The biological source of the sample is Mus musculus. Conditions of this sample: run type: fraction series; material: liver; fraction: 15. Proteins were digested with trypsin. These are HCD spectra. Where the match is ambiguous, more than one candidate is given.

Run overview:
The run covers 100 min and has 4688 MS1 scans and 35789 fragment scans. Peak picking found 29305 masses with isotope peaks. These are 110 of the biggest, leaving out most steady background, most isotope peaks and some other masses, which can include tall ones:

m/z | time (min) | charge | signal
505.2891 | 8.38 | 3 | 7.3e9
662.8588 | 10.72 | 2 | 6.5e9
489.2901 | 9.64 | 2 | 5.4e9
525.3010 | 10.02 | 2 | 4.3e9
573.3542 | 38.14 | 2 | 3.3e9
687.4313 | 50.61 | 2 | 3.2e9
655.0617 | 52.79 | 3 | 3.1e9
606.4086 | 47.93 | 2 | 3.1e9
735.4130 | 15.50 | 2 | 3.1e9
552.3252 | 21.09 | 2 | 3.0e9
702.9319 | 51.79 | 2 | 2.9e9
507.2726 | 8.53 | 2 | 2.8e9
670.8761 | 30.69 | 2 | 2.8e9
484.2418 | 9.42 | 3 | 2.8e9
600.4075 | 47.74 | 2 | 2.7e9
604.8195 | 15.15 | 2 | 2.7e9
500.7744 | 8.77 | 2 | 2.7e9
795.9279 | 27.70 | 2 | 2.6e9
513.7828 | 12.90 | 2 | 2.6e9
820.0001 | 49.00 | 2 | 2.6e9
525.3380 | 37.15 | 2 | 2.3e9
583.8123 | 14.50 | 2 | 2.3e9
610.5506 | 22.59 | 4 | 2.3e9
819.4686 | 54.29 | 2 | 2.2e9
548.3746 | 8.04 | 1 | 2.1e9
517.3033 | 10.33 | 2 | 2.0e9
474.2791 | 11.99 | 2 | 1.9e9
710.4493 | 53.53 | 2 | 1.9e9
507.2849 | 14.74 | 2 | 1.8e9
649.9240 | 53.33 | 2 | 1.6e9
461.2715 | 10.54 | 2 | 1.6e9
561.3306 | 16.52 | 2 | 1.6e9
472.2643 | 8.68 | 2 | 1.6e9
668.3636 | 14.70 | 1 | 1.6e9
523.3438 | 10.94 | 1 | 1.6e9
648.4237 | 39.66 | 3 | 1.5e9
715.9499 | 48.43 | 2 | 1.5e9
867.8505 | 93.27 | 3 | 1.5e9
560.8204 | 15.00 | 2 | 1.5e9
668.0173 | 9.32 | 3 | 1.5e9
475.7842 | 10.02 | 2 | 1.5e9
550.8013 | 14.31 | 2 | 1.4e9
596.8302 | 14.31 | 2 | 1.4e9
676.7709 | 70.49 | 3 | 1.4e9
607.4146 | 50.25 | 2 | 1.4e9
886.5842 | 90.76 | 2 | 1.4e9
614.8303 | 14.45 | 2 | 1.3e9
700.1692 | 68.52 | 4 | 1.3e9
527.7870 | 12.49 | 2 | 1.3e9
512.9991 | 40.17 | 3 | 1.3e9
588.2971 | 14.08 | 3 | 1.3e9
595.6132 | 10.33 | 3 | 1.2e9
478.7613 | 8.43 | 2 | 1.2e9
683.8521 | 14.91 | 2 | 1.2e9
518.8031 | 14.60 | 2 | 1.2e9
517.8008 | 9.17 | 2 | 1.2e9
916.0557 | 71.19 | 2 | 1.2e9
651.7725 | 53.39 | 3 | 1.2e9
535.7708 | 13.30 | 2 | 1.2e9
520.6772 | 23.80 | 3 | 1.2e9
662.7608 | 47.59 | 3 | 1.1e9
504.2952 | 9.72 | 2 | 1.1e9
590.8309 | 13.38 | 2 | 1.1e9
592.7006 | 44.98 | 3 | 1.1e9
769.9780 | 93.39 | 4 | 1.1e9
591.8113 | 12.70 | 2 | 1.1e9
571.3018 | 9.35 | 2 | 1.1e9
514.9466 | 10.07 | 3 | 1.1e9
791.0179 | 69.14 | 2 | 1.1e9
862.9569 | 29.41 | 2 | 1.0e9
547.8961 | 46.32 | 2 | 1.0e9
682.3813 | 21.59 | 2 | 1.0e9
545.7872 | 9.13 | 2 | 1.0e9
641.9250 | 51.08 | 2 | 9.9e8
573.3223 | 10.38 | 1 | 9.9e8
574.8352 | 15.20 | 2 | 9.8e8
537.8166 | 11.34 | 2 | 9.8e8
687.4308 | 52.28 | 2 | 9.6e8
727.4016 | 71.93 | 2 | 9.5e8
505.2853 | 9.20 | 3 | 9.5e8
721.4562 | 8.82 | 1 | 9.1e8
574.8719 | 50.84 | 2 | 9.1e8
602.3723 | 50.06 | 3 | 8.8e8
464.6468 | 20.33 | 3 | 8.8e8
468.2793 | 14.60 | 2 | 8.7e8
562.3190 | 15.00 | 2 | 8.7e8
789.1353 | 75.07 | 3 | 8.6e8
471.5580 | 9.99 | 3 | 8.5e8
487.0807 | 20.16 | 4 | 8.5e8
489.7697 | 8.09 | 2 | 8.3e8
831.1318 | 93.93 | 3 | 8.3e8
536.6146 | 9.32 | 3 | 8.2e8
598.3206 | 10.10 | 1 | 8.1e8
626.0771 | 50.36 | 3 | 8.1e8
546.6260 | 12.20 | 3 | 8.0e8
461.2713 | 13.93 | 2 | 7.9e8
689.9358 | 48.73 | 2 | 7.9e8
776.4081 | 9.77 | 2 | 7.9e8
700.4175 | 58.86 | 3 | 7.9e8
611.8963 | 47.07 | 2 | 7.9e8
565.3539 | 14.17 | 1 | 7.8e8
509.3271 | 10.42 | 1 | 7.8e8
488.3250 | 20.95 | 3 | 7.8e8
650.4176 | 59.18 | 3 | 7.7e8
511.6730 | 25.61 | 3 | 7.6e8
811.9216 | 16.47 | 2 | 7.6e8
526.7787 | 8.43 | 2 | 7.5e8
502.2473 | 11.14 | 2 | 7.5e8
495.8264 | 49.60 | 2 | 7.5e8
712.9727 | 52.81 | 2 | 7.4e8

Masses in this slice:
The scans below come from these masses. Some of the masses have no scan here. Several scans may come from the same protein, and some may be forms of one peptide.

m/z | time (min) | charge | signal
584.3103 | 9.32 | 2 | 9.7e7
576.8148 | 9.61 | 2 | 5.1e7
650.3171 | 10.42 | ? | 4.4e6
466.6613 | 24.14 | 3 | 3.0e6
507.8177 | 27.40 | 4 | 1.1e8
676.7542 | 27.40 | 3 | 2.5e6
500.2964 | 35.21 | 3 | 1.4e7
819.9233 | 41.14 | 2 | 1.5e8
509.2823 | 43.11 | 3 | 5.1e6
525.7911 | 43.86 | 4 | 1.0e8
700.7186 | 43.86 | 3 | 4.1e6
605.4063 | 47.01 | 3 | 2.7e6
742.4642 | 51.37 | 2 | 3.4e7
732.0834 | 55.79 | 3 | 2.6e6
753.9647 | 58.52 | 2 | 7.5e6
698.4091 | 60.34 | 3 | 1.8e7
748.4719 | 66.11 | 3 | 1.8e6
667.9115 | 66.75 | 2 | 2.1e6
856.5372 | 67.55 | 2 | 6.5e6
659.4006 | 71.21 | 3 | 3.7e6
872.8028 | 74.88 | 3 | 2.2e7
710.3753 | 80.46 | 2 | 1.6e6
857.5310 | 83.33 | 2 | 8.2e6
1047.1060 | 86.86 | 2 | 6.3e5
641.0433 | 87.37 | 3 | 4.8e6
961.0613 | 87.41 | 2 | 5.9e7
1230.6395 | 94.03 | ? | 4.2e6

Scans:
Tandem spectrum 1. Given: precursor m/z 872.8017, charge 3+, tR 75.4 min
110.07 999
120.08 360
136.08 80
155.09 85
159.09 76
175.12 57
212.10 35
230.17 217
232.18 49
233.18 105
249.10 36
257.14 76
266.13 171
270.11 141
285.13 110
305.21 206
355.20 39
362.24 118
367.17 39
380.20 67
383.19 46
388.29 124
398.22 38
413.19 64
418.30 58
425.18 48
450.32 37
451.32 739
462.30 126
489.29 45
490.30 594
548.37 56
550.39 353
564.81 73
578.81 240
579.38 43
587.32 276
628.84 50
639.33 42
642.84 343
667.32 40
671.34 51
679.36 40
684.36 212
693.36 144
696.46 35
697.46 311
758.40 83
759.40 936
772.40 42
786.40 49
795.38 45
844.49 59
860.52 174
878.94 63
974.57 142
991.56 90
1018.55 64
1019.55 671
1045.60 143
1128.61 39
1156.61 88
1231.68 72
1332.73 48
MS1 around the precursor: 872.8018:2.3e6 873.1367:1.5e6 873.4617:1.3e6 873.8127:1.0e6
Best hit: [+304.2071]-GQPGDIFHQTWANYFVK[+304.2071] (confidence 99%)
Protein: Lysosomal acid glucosylceramidase (Gba1, P17439)
Labelled peaks: 110.07 immonium H | 759.40 b5 | 451.32 y1 | 1019.55 b7 | 490.30 b2 | 120.08 immonium F | 550.39 y2 | 642.84 b9^2+ | 697.46 y3 | 578.81 b8^2+ | 684.36 b10-H2O^2+ | 305.21 tag ion | 860.52 y4 | 266.13 internal HQ | 693.36 b10^2+ | 1045.60 y6 | 974.57 y5 | 270.11 internal PGD | 462.30 a2 | 362.24 b1 | 285.13 internal FH | 991.56 a7 | 1156.61 b8 | 136.08 immonium Y | 159.09 immonium W | 257.14 internal FH-CO | 1231.68 y7 | 413.19 internal FHQ | 878.94 b13^2+ | 786.40 b11^2+ | 425.18 internal NYF | 1332.73 y8 | 383.19 internal PGDI | 667.32 internal PGDIFH | 1128.61 a8 | 367.17 internal HQT | 398.22 internal IFH

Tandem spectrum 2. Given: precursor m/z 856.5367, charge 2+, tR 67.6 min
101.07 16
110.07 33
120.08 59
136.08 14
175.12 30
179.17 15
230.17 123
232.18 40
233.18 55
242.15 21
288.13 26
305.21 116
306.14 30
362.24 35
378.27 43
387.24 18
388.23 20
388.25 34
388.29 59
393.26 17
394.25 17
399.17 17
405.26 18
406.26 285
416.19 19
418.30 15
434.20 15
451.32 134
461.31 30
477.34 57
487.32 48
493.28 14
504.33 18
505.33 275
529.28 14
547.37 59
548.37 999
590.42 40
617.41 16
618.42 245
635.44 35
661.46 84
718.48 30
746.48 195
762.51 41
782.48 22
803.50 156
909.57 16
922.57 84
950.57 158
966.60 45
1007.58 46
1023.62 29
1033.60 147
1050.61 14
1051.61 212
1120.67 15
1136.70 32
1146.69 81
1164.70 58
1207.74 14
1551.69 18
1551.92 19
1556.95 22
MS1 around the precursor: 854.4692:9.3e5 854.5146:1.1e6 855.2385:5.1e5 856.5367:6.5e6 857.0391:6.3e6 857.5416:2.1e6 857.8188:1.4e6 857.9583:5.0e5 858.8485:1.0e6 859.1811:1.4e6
Best hit: [+304.2071]-TVLQGFTIPK[+304.2071] (confidence 99%)
Protein: Cytochrome P450 2U1 (Cyp2u1, Q9CX98)
Labelled peaks: 548.37 y2 | 406.26 b1 | 505.33 b2 | 618.42 b3 | 1051.61 b7 | 746.48 b4 | 950.57 b6 | 803.50 b5 | 1033.60 b7-H2O | 451.32 y1 | 305.21 tag ion | 922.57 a6 | 661.46 y3 | 1146.69 b8-H2O | 120.08 immonium F | 1164.70 b8 | 477.34 a2 | 487.32 b2-H2O | 966.60 y6 | 378.27 a1 | 762.51 y4 | 590.42 a3 | 1136.70 a8 | 306.14 internal GFT | 718.48 a4 | 1023.62 a7 | 288.13 internal GFT-H2O | 242.15 internal LQ | 909.57 y5 | 101.07 immonium Q | 434.20 internal QGFT | 1207.74 y8

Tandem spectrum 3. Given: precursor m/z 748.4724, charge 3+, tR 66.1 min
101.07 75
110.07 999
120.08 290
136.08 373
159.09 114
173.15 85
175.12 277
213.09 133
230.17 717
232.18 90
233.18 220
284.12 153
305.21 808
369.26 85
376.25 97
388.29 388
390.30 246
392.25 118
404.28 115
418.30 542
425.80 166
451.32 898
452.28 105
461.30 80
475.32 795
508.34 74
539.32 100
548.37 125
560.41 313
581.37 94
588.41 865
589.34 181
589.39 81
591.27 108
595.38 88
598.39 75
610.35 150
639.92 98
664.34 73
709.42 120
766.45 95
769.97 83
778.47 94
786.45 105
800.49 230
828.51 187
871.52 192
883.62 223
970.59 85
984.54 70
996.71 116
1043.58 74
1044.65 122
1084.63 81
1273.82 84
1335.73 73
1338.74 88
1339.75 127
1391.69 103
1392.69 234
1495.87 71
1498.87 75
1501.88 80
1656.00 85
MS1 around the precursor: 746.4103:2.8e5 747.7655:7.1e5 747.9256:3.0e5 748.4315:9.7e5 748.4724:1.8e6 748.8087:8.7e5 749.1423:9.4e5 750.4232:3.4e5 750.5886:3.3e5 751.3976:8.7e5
Best hit: [+304.2071]-LGIPDAVNYIK[+304.2071]K[+304.2071] (confidence 99%)
Protein: E3 UFM1-protein ligase 1 (Ufl1, Q8CCJ3)
Labelled peaks: 451.32 y1 | 588.41 b3 | 305.21 tag ion | 475.32 b2 | 418.30 b1 | 136.08 immonium Y | 560.41 a3 | 390.30 a1 | 800.49 b5 | 883.62 y2 | 871.52 b6 | 828.51 y9^2+ | 284.12 internal PDA | 213.09 internal PD | 996.71 y3 | 1656.00 y9 | 970.59 b7 | 1273.82 y5 | 1084.63 b8

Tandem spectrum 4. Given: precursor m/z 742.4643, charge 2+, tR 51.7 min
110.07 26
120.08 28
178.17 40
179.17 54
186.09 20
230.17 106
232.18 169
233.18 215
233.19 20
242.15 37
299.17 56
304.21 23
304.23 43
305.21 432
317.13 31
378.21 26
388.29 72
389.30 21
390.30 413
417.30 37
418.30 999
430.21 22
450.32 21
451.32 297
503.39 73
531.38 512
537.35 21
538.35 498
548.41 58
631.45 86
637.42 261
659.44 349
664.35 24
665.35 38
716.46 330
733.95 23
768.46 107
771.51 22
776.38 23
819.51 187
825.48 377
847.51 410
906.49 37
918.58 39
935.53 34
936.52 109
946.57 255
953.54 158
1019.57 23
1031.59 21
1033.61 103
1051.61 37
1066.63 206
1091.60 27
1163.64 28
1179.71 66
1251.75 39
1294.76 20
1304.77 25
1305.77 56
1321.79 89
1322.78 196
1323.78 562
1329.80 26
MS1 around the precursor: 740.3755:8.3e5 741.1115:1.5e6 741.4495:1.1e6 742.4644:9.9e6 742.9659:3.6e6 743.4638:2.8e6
Best hit: [+304.2071]-LLQGMVSK[+304.2071] (confidence 99%)
Protein: Solute carrier family 22 member 1 (Slc22a1, O08966)
Labelled peaks: 418.30 b1 | 531.38 b2 | 538.35 y2 | 305.21 tag ion | 390.30 a1 | 847.51 b5 | 825.48 y5 | 659.44 b3 | 716.46 b4 | 451.32 y1 | 637.42 y3 | 946.57 b6 | 1066.63 y7 | 819.51 a5 | 953.54 y6 | 936.52 y6-NH3 | 768.46 y4 | 1033.61 b7 | 631.45 a3 | 503.39 a2 | 299.17 internal LQG | 918.58 a6 | 242.15 internal LQ | 935.53 y6-H2O | 317.13 internal QGM | 733.95 prec-NH3^2+ | 430.21 internal LQGM | 186.09 internal QG

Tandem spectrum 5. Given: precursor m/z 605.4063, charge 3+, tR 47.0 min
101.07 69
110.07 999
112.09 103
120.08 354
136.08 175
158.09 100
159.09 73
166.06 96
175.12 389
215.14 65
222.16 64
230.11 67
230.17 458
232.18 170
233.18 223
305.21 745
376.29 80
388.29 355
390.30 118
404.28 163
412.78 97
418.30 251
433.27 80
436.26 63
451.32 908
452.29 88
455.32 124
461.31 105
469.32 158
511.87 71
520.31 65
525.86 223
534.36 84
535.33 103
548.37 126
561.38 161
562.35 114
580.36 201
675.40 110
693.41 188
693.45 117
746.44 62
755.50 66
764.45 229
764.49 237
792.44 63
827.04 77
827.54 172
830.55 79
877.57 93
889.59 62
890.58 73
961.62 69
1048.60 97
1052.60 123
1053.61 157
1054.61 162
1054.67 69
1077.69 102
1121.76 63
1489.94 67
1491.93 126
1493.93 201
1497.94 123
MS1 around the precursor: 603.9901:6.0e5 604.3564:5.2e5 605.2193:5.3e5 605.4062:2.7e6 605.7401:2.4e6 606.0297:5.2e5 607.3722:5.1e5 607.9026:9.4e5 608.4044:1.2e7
Best hit: [+304.2071]-K[+304.2071]SLLALEK[+304.2071] (confidence 99%)
Protein: Disheveled-associated activator of morphogenesis 1 (Daam1, Q8BPM0)
Labelled peaks: 451.32 y1 | 305.21 tag ion | 764.49 y4 | 525.86 b4^2+ | 580.36 y2 | 561.38 b5^2+ | 469.32 b3^2+ | 693.45 y3 | 562.35 y2-H2O | 1077.69 y7 | 412.78 b2^2+ | 877.57 y5 | 1121.76 b5

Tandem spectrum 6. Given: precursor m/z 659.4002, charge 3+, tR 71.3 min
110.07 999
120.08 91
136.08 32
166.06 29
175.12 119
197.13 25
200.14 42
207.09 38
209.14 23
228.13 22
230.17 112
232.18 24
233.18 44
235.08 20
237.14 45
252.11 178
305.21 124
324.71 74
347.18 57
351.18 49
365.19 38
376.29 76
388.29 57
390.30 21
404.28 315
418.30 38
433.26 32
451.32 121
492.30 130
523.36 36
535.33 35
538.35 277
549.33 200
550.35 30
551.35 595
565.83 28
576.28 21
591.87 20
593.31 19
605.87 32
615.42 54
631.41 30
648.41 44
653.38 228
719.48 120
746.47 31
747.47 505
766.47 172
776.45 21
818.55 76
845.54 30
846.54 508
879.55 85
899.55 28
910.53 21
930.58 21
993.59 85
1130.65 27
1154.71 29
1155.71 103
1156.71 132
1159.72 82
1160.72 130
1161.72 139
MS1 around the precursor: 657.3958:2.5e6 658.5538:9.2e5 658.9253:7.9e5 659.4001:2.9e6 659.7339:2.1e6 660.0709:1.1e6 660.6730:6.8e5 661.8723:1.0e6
Best hit: [+304.2071]-VFPVVHNLLDSK[+304.2071] (confidence 99%)
Protein: Neurofibromin (Nf1, Q04690)
Labelled peaks: 110.07 immonium H | 551.35 b2 | 846.54 b5 | 747.47 b4 | 404.28 b1 | 538.35 y2 | 653.38 y3 | 549.33 b7^2+ | 252.11 internal HN | 766.47 y4 | 492.30 b6^2+ | 305.21 tag ion | 451.32 y1 | 719.48 a4 | 120.08 immonium F | 879.55 y5 | 993.59 y6 | 818.55 a5 | 376.29 a1 | 351.18 internal VHN | 237.14 internal VH | 648.41 b3 | 200.14 internal NL-CO | 365.19 internal HNL | 523.36 a2 | 605.87 b8^2+ | 433.26 internal PVVH | 565.83 y7^2+ | 1130.65 y7 | 197.13 internal PV | 209.14 internal VH-CO | 228.13 internal NL

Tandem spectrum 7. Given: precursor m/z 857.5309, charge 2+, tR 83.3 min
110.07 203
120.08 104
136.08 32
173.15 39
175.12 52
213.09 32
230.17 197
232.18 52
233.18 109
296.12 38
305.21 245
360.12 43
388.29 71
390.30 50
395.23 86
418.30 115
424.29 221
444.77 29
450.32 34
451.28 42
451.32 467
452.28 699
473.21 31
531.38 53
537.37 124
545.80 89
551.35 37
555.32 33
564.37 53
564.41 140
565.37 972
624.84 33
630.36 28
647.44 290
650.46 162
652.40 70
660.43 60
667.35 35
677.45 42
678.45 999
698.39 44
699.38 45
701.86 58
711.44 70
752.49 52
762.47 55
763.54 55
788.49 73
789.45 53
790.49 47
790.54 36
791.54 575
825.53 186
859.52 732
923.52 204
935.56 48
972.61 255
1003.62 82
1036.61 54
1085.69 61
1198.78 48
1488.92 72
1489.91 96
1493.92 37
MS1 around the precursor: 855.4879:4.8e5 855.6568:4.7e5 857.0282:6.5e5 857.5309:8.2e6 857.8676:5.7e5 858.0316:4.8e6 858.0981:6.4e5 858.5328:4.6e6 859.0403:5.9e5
Best hit: [+304.2071]-FLILPDM[+15.9949]LK[+304.2071] (confidence 99%)
Protein: Small nuclear ribonucleoprotein Sm D3 (Snrpd3, P62320)
Labelled peaks: 678.45 b3 | 565.37 b2 | 859.52 y5-CH4SO | 452.28 b1 | 791.54 b4 | 451.32 y1 | 647.44 y3-CH4SO | 972.61 y6-CH4SO | 305.21 tag ion | 424.29 a1 | 923.52 y5 | 825.53 prec-CH4SO^2+ | 650.46 a3 | 564.41 y2 | 537.37 a2 | 120.08 immonium F | 1003.62 b6 | 711.44 y3 | 1085.69 y7-CH4SO | 762.47 y4-CH4SO | 763.54 a4 | 1036.61 y6 | 1198.78 y8-CH4SO | 360.12 internal PDM[+15.9949] | 213.09 internal PD | 473.21 internal LPDM[+15.9949]

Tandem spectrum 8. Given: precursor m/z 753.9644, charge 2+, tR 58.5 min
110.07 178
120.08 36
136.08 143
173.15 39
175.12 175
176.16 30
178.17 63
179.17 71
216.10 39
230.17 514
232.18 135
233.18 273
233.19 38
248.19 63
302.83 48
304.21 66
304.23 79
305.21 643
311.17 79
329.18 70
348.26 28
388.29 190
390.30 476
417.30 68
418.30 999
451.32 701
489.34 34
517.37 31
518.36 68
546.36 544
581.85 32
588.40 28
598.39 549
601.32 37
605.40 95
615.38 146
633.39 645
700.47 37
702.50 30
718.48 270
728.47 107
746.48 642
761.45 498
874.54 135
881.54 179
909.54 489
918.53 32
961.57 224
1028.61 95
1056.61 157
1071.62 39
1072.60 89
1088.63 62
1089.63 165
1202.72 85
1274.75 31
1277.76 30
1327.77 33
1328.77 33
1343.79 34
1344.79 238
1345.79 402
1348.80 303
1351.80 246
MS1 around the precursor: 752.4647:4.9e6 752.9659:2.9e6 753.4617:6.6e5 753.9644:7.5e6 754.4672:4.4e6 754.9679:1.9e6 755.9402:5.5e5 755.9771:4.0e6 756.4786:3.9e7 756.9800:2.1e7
Best hit: [+304.2071]-LQSLYFK[+304.2071] (confidence 99%)
Protein: Disheveled-associated activator of morphogenesis 1 (Daam1, Q8BPM0)
Labelled peaks: 418.30 b1 | 451.32 y1 | 633.39 b3 | 305.21 tag ion | 746.48 b4 | 598.39 y2 | 546.36 b2 | 761.45 y3 | 909.54 b5 | 390.30 a1 | 718.48 a4 | 961.57 y5 | 881.54 a5 | 1089.63 y6 | 1056.61 b6 | 615.38 b3-H2O | 136.08 immonium Y | 874.54 y4 | 728.47 b4-H2O | 1028.61 a6 | 605.40 a3 | 1072.60 y6-NH3 | 311.17 internal QSL-H2O | 329.18 internal QSL | 518.36 a2 | 216.10 internal QS | 1071.62 y6-H2O | 120.08 immonium F

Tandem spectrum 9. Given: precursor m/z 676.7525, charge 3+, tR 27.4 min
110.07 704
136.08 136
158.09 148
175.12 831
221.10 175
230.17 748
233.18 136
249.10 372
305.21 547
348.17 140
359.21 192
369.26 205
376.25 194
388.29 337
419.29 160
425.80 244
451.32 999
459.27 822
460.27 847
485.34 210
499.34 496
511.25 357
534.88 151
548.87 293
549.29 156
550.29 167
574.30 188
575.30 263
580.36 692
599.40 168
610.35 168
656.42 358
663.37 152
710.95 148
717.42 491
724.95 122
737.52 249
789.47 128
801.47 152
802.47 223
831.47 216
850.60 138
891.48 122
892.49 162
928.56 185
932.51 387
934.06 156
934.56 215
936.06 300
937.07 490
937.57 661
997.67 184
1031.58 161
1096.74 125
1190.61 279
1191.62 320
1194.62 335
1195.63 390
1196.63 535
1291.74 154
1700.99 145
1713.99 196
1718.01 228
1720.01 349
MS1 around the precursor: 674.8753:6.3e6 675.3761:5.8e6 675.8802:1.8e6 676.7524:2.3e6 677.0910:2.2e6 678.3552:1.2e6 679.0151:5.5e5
Best hit: [+304.2071]-K[+304.2071]LFVTNHEK[+304.2071] (confidence 99%)
Protein: Mannose-binding protein A (Mbl1, P39039)
Labelled peaks: 451.32 y1 | 110.07 immonium H | 580.36 y2 | 305.21 tag ion | 499.34 b3^2+ | 717.42 y3 | 932.51 y5 | 656.42 b6^2+ | 548.87 b4^2+ | 737.52 b1 | 425.80 b2^2+ | 831.47 y4 | 369.26 b1^2+ | 359.21 y3^2+ | 997.67 b3 | 599.40 b5^2+ | 1031.58 y6 | 1291.74 y8 | 850.60 b2 | 789.47 b8^2+ | 1096.74 b4 | 724.95 b7^2+

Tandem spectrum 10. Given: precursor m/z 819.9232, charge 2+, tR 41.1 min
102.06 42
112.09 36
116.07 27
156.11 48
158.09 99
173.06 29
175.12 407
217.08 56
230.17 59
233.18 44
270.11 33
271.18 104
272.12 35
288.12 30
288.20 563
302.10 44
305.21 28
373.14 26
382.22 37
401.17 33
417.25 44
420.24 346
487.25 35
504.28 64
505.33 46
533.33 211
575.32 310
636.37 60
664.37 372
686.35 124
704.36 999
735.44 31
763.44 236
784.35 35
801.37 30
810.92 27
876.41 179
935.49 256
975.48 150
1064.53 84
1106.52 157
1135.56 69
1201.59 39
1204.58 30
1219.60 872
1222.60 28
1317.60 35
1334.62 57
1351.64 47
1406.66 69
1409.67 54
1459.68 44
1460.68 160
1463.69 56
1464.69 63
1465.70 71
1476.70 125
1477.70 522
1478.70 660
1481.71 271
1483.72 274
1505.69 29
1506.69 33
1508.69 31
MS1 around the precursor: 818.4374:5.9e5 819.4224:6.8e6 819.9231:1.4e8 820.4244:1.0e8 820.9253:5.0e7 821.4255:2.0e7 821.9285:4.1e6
Best hit: [+304.2071]-DLMVGDEASELR (confidence 99%)
Protein: Actin-related protein 2 (Actr2, P61161)
Labelled peaks: 704.36 y6 | 1219.60 y11 | 288.20 y2 | 175.12 y1 | 664.37 b3 | 420.24 b1 | 575.32 y5 | 935.49 b6 | 763.44 b4 | 533.33 b2 | 876.41 y8 | 1106.52 y10 | 975.48 y9 | 686.35 y6-H2O | 271.18 y2-NH3 | 158.09 y1-NH3 | 1064.53 b7 | 1135.56 b8 | 504.28 y4 | 636.37 a3 | 217.08 internal SE | 1351.64 b10 | 505.33 a2 | 417.25 y3 | 302.10 internal GDE | 102.06 immonium E | 1201.59 y11-H2O | 112.09 immonium R-NH3 | 272.12 internal VGD | 487.25 y4-NH3 | 270.11 internal EAS-H2O | 401.17 internal VGDE | 735.44 a4 | 801.37 y7-H2O | 1204.58 b9-H2O | 288.12 internal EAS | 173.06 internal GD | 1222.60 b9 | 305.21 tag ion | 810.92 prec-H2O^2+ | 373.14 internal GDEA

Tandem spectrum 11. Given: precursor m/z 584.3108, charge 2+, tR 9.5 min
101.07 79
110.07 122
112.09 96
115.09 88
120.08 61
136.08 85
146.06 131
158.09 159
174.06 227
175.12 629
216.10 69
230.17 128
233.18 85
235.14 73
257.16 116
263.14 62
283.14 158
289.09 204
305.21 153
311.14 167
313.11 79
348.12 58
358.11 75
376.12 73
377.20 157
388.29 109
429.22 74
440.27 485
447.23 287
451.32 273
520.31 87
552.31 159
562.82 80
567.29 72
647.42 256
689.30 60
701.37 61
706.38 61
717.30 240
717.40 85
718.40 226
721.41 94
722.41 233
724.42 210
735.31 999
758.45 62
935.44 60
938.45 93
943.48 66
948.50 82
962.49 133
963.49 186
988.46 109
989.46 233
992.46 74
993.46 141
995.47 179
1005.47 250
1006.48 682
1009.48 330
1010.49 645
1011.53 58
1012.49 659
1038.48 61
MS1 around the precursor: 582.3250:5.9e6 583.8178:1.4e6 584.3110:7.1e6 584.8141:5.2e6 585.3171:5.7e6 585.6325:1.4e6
Best hit: not identified

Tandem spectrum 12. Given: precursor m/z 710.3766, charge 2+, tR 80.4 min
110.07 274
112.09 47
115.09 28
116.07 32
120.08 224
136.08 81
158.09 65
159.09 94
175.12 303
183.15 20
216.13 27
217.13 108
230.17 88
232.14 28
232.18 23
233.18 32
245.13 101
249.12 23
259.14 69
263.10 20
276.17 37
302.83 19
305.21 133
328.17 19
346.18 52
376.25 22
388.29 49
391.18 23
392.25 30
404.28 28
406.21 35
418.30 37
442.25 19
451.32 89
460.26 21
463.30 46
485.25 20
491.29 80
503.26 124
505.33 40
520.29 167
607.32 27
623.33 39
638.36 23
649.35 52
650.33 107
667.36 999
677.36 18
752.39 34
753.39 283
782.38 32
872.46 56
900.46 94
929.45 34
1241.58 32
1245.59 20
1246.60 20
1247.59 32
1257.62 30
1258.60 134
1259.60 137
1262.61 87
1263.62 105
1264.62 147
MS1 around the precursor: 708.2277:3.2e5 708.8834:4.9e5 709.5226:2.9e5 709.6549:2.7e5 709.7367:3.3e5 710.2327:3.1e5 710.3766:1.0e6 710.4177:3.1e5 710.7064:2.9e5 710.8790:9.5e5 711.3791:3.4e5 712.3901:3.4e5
Best hit: [+304.2071]-WFDFPFTR (confidence 99%)
Protein: E3 ubiquitin-protein ligase UBR4 (Ubr4, A2AN08)
Labelled peaks: 667.36 y5 | 175.12 y1 | 753.39 b3 | 120.08 immonium F | 520.29 y4 | 305.21 tag ion | 503.26 y4-NH3 | 217.13 internal FP-CO | 650.33 y5-NH3 | 245.13 internal FP | 900.46 b4 | 159.09 immonium W | 491.29 b1 | 259.14 y2-NH3 | 158.09 y1-NH3 | 872.46 a4 | 346.18 internal PFT | 649.35 y5-H2O | 112.09 immonium R-NH3 | 463.30 a1 | 276.17 y2 | 406.21 y3-NH3 | 929.45 y7 | 782.38 y6 | 249.12 internal FT | 638.36 b2 | 263.10 internal FD | 328.17 internal PFT-H2O

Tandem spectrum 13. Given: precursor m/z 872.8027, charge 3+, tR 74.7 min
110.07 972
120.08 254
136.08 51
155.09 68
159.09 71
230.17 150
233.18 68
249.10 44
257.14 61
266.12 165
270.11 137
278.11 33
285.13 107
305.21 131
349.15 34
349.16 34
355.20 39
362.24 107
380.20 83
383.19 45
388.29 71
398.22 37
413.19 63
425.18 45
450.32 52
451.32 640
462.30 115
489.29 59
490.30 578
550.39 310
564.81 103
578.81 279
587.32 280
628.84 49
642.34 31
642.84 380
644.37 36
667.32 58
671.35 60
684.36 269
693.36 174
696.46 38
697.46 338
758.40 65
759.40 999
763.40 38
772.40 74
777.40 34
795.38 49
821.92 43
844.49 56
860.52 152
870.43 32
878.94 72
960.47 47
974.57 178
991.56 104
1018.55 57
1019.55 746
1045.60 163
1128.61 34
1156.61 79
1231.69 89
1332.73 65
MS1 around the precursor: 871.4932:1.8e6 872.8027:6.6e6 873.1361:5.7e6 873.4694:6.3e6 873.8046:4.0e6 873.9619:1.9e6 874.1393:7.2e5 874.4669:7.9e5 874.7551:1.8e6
The same precursor as scan 1. Recurring here: scan 1's y1, y2, y3, y4, y5, y6, y7 and y8.
Best hit: [+304.2071]-GQPGDIFHQTWANYFVK[+304.2071] (confidence 99%)
Protein: Lysosomal acid glucosylceramidase (Gba1, P17439)
Labelled peaks: 759.40 b5 | 110.07 immonium H | 1019.55 b7 | 451.32 y1 | 490.30 b2 | 642.84 b9^2+ | 697.46 y3 | 550.39 y2 | 578.81 b8^2+ | 684.36 b10-H2O^2+ | 120.08 immonium F | 974.57 y5 | 693.36 b10^2+ | 266.12 internal HQ | 1045.60 y6 | 860.52 y4 | 270.11 internal PGD | 305.21 tag ion | 462.30 a2 | 285.13 internal FH | 362.24 b1 | 991.56 a7 | 1231.69 y7 | 1156.61 b8 | 878.94 b13^2+ | 159.09 immonium W | 1332.73 y8 | 413.19 internal FHQ | 257.14 internal FH-CO | 667.32 internal PGDIFH | 136.08 immonium Y | 960.47 b14^2+ | 383.19 internal PGDI | 425.18 internal NYF | 821.92 b12^2+ | 398.22 internal IFH | 644.37 b4 | 349.15 internal ANY | 777.40 b11-H2O^2+ | 1128.61 a8 | 278.11 internal NY | 870.43 b13-NH3^2+

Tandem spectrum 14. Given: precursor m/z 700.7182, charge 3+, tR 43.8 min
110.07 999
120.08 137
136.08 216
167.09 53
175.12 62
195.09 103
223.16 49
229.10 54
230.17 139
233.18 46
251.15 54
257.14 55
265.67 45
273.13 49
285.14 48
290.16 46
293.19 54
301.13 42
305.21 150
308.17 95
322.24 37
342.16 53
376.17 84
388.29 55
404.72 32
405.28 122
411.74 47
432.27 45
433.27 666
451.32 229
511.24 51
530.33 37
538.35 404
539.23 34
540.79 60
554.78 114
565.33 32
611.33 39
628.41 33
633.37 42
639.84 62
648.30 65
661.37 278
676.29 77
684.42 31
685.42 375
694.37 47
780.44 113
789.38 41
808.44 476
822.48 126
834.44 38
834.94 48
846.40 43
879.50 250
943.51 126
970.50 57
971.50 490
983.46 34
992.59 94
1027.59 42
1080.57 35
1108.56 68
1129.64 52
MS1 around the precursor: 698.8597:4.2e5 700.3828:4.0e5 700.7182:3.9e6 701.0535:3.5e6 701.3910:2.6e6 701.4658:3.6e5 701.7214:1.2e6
Best hit: [+304.2071]-QPMFYHLGHFSK[+304.2071] (confidence 99%)
Protein: Lysosomal acid glucosylceramidase (Gba1, P17439)
Labelled peaks: 110.07 immonium H | 433.27 b1 | 971.50 b5 | 808.44 b4 | 538.35 y2 | 685.42 y3 | 661.37 b3 | 879.50 y5 | 451.32 y1 | 136.08 immonium Y | 305.21 tag ion | 120.08 immonium F | 822.48 y4 | 943.51 a5 | 405.28 a1 | 554.78 b6^2+ | 780.44 a4 | 195.09 internal GH | 308.17 internal HLG | 992.59 y6 | 376.17 internal PMF | 676.29 internal PMFYH | 1108.56 b6 | 639.84 b8^2+ | 257.14 internal HF-CO | 229.10 internal PM | 251.15 internal HL | 342.16 internal GHF | 167.09 internal GH-CO | 1129.64 y7 | 223.16 internal HL-CO | 273.13 internal YH-CO | 285.14 internal HF | 834.94 y11^2+ 13C | 411.74 y4^2+ | 633.37 a3 | 301.13 internal YH | 789.38 internal PMFYHL | 611.33 b7^2+ | 834.44 y11^2+ | 530.33 b2 | 1080.57 a6 | 539.23 internal PMFY | 565.33 y7^2+

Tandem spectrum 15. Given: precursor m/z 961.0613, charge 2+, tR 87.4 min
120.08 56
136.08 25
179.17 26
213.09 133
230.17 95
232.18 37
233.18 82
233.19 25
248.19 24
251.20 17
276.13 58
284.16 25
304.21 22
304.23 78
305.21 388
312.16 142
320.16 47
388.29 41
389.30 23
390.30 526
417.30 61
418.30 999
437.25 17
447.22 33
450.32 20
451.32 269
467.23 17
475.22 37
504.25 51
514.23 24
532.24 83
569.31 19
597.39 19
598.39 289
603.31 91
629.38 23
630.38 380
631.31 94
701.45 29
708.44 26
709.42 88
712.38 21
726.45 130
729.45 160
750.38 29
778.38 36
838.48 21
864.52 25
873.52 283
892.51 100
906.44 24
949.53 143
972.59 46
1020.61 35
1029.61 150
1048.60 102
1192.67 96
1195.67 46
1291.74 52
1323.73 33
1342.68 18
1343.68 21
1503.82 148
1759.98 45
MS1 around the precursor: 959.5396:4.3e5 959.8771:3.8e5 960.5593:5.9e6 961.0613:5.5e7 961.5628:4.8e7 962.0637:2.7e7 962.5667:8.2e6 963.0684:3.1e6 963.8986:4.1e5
Best hit: [+304.2071]-LPDVYGVFQFK[+304.2071] (confidence 99%)
Protein: Dolichyl-diphosphooligosaccharide--protein glycosyltransferase 48 kDa subunit (Ddost, O54734)
Labelled peaks: 418.30 b1 | 390.30 a1 | 305.21 tag ion | 630.38 b3 | 598.39 y2 | 873.52 y4 | 451.32 y1 | 729.45 b4 | 1029.61 y6 | 1503.82 y10 | 949.53 b6 | 312.16 internal PDV | 213.09 internal PD | 726.45 y3 | 1048.60 b7 | 892.51 b5 | 1192.67 y7 | 631.31 internal PDVYGV | 709.42 y3-NH3 | 532.24 internal PDVYG | 276.13 internal FQ | 120.08 immonium F | 1291.74 y8 | 320.16 internal VYG | 972.59 y5 | 1195.67 b8 | 475.22 internal PDVY | 1020.61 a7 | 1323.73 b9 | 701.45 a4 | 708.44 y3-H2O | 864.52 a5 | 136.08 immonium Y | 467.23 internal YGVF

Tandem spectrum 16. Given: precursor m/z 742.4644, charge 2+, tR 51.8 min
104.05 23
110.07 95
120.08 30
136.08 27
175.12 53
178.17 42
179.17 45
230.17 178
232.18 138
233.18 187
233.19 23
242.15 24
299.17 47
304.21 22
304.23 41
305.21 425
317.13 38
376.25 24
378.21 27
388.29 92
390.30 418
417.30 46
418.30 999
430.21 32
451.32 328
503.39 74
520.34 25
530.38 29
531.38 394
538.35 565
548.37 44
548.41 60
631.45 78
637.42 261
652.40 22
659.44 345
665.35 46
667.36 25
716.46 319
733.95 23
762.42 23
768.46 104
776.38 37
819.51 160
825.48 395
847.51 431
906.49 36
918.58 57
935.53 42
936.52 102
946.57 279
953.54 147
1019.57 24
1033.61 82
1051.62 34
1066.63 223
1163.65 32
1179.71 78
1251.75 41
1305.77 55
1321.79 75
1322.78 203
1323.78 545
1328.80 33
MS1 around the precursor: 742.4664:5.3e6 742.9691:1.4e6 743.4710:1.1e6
The same precursor as scan 4 and at about the same time. Shared peaks include scan 4's b7, y1, y2, y3, y4, y5, y6 and y7.
Best hit: [+304.2071]-LLQGMVSK[+304.2071] (confidence 99%)
Protein: Solute carrier family 22 member 1 (Slc22a1, O08966)
Labelled peaks: 418.30 b1 | 538.35 y2 | 847.51 b5 | 305.21 tag ion | 390.30 a1 | 825.48 y5 | 531.38 b2 | 659.44 b3 | 451.32 y1 | 716.46 b4 | 946.57 b6 | 637.42 y3 | 1066.63 y7 | 819.51 a5 | 953.54 y6 | 768.46 y4 | 936.52 y6-NH3 | 1033.61 b7 | 631.45 a3 | 503.39 a2 | 918.58 a6 | 299.17 internal LQG | 935.53 y6-H2O | 317.13 internal QGM | 430.21 internal LQGM | 520.34 y2-H2O | 242.15 internal LQ | 733.95 prec-NH3^2+ | 104.05 immonium M

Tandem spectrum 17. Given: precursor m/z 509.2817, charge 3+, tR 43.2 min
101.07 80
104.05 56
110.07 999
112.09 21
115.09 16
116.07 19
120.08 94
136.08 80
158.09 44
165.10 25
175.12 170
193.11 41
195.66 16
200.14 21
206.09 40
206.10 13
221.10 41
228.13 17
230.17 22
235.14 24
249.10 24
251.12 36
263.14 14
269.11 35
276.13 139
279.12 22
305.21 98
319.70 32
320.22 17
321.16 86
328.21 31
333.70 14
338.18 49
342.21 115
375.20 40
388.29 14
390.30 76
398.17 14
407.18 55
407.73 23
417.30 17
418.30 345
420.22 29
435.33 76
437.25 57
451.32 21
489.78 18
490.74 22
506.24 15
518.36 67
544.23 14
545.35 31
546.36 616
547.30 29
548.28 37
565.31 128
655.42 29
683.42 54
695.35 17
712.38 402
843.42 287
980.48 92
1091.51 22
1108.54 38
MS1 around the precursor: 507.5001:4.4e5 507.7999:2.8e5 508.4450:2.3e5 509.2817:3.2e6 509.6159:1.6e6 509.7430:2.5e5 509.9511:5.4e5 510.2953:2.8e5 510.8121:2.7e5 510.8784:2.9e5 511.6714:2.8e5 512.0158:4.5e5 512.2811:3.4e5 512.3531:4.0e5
Best hit: [+304.2071]-LQHMFQVYR (confidence 99%)
Protein: Antigen-presenting glycoprotein CD1d1 (Cd1d1, P11609) (or a close relative)
Labelled peaks: 110.07 immonium H | 546.36 b2 | 712.38 y5 | 418.30 b1 | 843.42 y6 | 175.12 y1 | 276.13 internal FQ | 565.31 y4 | 342.21 b3^2+ | 305.21 tag ion | 120.08 immonium F | 980.48 y7 | 321.16 y2-NH3 | 101.07 immonium Q | 136.08 immonium Y | 390.30 a1 | 518.36 a2 | 437.25 y3 | 104.05 immonium M | 407.18 internal MFQ | 683.42 b3 | 338.18 y2 | 158.09 y1-NH3 | 375.20 internal FQV | 1108.54 y8 | 548.28 y4-NH3 | 251.12 internal MF-CO | 269.11 internal HM | 547.30 y4-H2O | 420.22 y3-NH3 | 655.42 a3 | 235.14 internal VY-CO | 407.73 b4^2+ | 490.74 y7^2+ | 279.12 internal MF | 1091.51 y8-NH3 | 112.09 immonium R-NH3 | 200.14 internal QV-CO | 228.13 internal QV | 695.35 y5-NH3 | 506.24 internal MFQV | 333.70 b3-NH3^2+ | 263.14 internal VY | 544.23 internal QHMF

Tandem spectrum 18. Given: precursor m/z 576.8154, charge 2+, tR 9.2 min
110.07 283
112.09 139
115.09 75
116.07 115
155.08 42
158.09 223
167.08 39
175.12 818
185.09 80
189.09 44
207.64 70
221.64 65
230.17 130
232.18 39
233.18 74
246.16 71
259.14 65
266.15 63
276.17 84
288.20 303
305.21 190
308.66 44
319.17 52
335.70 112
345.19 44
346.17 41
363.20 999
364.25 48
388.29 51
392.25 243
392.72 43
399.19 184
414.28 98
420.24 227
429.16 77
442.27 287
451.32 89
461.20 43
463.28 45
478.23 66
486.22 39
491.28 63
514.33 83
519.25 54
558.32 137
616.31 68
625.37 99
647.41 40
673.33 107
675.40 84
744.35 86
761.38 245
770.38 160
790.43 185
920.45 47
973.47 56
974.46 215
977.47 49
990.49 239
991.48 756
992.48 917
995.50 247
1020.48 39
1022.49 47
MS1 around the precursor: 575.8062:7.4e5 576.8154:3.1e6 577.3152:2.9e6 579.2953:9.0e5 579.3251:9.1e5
Best hit: [+304.2071]-SPSVDSTR (confidence 99%)
Protein: Splicing regulator ARVCF (Arvcf, P98203)
Labelled peaks: 363.20 y3 | 175.12 y1 | 761.38 y7 | 392.25 b1 | 158.09 y1-NH3 | 305.21 tag ion | 790.43 b5 | 399.19 internal PSVD | 112.09 immonium R-NH3 | 558.32 b3-H2O | 744.35 y7-NH3 | 276.17 y2 | 675.40 b4 | 478.23 y4 | 259.14 y2-NH3 | 364.25 a1 | 345.19 y3-H2O | 461.20 y4-NH3 | 346.17 y3-NH3 | 647.41 a4 | 486.22 internal PSVDS

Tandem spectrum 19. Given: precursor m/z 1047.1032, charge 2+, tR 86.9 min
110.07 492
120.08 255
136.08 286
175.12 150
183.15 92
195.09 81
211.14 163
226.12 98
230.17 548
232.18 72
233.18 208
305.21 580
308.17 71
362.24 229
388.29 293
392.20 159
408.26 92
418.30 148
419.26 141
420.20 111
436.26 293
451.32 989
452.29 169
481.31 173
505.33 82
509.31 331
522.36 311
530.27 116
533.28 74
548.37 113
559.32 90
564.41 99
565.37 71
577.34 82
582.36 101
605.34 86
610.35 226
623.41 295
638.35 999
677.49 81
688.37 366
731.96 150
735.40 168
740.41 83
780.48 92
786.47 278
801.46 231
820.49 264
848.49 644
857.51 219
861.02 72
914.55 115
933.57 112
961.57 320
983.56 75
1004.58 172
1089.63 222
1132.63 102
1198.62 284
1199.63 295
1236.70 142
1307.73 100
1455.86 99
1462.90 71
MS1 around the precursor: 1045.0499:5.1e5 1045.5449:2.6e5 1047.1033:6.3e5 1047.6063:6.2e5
Best hit: [+304.2071]-GFEPLIQFAYTAK[+304.2071] (confidence 99%)
Protein: Transcription regulator protein BACH1 (Bach1, P97302)
Labelled peaks: 638.35 b3 | 451.32 y1 | 848.49 b5 | 305.21 tag ion | 509.31 b2 | 961.57 b6 | 522.36 y2 | 623.41 y3 | 136.08 immonium Y | 786.47 y4 | 820.49 a5 | 120.08 immonium F | 362.24 b1 | 610.35 a3 | 1089.63 b7 | 857.51 y5 | 481.31 a2 | 1004.58 y6 | 452.29 internal PLIQ | 735.40 b4 | 211.14 internal PL | 1236.70 b8 | 933.57 a6 | 1132.63 y7 | 1307.73 b9 | 1455.86 y10 | 183.15 internal PL-CO | 505.33 y2-NH3

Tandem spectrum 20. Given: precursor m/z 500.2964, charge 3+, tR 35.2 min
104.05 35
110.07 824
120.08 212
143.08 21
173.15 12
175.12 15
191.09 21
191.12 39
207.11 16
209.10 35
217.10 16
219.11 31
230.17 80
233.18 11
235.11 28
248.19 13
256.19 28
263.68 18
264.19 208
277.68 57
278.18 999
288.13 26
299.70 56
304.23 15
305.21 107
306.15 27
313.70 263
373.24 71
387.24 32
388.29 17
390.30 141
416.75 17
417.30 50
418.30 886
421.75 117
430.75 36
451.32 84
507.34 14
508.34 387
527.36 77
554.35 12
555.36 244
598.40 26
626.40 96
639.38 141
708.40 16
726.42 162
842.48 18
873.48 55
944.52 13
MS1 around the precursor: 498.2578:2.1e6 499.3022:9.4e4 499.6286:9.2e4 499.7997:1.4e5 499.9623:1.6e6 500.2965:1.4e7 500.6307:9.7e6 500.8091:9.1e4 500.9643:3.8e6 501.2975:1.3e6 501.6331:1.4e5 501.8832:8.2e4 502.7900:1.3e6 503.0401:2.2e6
Best hit: [+304.2071]-LHAFSMGK[+304.2071] (confidence 99%)
Protein: Mannose-binding protein A (Mbl1, P39039)
Labelled peaks: 278.18 b2^2+ | 418.30 b1 | 110.07 immonium H | 508.34 y2 | 313.70 b3^2+ | 555.36 b2 | 120.08 immonium F | 726.42 y4 | 639.38 y3 | 390.30 a1 | 421.75 b5-H2O^2+ | 305.21 tag ion | 626.40 b3 | 451.32 y1 | 527.36 a2 | 873.48 y5 | 191.12 internal AF-CO | 430.75 b5^2+ | 104.05 immonium M | 209.10 internal HA | 387.24 b4^2+ | 219.11 internal AF | 235.11 internal FS | 306.15 internal AFS | 288.13 internal AFS-H2O | 598.40 a3 | 842.48 b5-H2O | 708.40 y4-H2O | 207.11 internal FS-CO | 217.10 internal FS-H2O | 944.52 y6

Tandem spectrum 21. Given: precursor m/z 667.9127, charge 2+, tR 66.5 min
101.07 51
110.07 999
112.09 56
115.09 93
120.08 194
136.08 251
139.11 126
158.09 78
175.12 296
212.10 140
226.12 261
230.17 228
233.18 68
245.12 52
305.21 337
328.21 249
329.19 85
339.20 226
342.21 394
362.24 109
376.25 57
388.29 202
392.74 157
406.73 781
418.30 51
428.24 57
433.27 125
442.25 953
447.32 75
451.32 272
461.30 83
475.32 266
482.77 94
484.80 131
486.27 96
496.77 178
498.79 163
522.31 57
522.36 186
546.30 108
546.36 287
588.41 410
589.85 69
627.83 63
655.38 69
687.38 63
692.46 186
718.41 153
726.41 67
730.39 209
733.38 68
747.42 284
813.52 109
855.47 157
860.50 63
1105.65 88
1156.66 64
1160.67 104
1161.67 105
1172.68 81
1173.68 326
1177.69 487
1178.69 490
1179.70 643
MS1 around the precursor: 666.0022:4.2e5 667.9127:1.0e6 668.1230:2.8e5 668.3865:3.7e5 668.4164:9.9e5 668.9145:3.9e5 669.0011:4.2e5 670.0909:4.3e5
Best hit: [+304.2071]-GIIPQLFSR (confidence 99%)
Protein: Serine/threonine-protein kinase SMG1 (Smg1, Q8BKX6)
Labelled peaks: 588.41 b3 | 305.21 tag ion | 175.12 y1 | 747.42 y6 | 475.32 b2 | 730.39 y6-NH3 | 120.08 immonium F | 362.24 b1 | 813.52 b5 | 158.09 y1-NH3 | 447.32 a2 | 860.50 y7 | 522.31 y4 | 112.09 immonium R-NH3 | 245.12 y2-NH3 | 101.07 immonium Q

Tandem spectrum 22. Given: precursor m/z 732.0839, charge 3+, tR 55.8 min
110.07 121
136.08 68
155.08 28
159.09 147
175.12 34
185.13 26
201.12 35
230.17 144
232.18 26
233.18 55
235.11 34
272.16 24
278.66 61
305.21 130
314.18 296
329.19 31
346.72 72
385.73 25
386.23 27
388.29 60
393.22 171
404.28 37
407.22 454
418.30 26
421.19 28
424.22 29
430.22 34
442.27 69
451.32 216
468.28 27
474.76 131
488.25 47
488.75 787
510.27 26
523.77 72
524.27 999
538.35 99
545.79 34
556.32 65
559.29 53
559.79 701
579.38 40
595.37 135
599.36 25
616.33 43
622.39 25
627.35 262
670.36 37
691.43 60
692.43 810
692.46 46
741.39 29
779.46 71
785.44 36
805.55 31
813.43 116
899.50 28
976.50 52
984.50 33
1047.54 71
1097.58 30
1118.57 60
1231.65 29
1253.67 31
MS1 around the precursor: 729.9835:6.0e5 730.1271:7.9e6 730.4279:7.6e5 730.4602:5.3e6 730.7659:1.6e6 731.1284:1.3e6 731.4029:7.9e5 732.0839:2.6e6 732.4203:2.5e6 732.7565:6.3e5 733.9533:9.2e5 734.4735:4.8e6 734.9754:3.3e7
Best hit: [+304.2071]-HNAWYAALALSPGSK[+304.2071] (confidence 99%)
Protein: Probable D-lactate dehydrogenase, mitochondrial (Ldhd, Q7TNG8)
Labelled peaks: 524.27 b6^2+ | 692.43 y4 | 488.75 b5^2+ | 559.79 b7^2+ | 407.22 b4^2+ | 314.18 b3^2+ | 627.35 b3 | 451.32 y1 | 159.09 immonium W | 595.37 y3 | 305.21 tag ion | 110.07 immonium H | 813.43 b4 | 538.35 y2 | 346.72 y4^2+ | 1047.54 b6 | 779.46 y5 | 442.27 b1 | 136.08 immonium Y | 556.32 b2 | 278.66 b2^2+ | 1118.57 b7 | 976.50 b5 | 616.33 b8^2+ | 785.44 a4 | 201.12 internal LS | 235.11 internal YA | 1231.65 b8 | 155.08 internal PG | 421.19 internal AWY | 185.13 internal AL | 599.36 a3 | 272.16 internal ALS

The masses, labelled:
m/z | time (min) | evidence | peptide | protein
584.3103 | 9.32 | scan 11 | unassigned | -
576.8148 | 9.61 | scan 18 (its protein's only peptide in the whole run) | [+304.2071]-SPSVDSTR | Arvcf (rests on one peptide)
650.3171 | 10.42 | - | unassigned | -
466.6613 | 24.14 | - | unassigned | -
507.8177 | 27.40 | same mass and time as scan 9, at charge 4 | [+304.2071]-K[+304.2071]LFVTNHEK[+304.2071] | Mbl1
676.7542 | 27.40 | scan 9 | [+304.2071]-K[+304.2071]LFVTNHEK[+304.2071] | Mbl1
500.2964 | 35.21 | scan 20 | [+304.2071]-LHAFSMGK[+304.2071] | Mbl1
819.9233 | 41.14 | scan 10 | [+304.2071]-DLMVGDEASELR | Actr2
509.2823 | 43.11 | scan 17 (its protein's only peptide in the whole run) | [+304.2071]-LQHMFQVYR | Cd1d1 (or a close relative) (rests on one peptide)
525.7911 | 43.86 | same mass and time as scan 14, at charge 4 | [+304.2071]-QPMFYHLGHFSK[+304.2071] | Gba1
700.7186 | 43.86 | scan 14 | [+304.2071]-QPMFYHLGHFSK[+304.2071] | Gba1
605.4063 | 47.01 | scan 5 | [+304.2071]-K[+304.2071]SLLALEK[+304.2071] | Daam1
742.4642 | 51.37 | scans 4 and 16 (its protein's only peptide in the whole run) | [+304.2071]-LLQGMVSK[+304.2071] | Slc22a1 (rests on one peptide)
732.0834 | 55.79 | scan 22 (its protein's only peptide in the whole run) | [+304.2071]-HNAWYAALALSPGSK[+304.2071] | Ldhd (rests on one peptide)
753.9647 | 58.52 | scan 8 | [+304.2071]-LQSLYFK[+304.2071] | Daam1
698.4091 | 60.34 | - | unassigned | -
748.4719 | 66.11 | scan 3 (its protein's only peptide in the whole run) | [+304.2071]-LGIPDAVNYIK[+304.2071]K[+304.2071] | Ufl1 (rests on one peptide)
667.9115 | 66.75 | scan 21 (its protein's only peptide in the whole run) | [+304.2071]-GIIPQLFSR | Smg1 (rests on one peptide)
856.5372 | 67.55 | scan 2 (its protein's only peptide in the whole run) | [+304.2071]-TVLQGFTIPK[+304.2071] | Cyp2u1 (rests on one peptide)
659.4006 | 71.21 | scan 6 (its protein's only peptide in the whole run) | [+304.2071]-VFPVVHNLLDSK[+304.2071] | Nf1 (rests on one peptide)
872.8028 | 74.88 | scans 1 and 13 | [+304.2071]-GQPGDIFHQTWANYFVK[+304.2071] | Gba1
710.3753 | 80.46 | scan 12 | [+304.2071]-WFDFPFTR | Ubr4
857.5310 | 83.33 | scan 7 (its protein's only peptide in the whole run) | [+304.2071]-FLILPDM[+15.9949]LK[+304.2071] | Snrpd3 (rests on one peptide)
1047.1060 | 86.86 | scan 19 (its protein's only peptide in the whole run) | [+304.2071]-GFEPLIQFAYTAK[+304.2071] | Bach1 (rests on one peptide)
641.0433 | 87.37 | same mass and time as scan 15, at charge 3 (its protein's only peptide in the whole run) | [+304.2071]-LPDVYGVFQFK[+304.2071] | Ddost (rests on one peptide)
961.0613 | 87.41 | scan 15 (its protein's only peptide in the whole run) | [+304.2071]-LPDVYGVFQFK[+304.2071] | Ddost (rests on one peptide)
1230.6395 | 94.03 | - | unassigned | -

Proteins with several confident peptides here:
- Scans 1, 13 and 14: 2 peptides of Lysosomal acid glucosylceramidase (Gba1, P17439). These scans cover residues 218-234 and 432-443 of its 515 residues.
- Scans 5 and 8: 2 peptides of Disheveled-associated activator of morphogenesis 1 (Daam1, Q8BPM0). These scans cover residues 117-124 and 773-779 of its 1077 residues.
- Scans 9 and 20: 2 peptides of Mannose-binding protein A (Mbl1, P39039). These scans cover residues 116-123 and 128-136 of its 239 residues.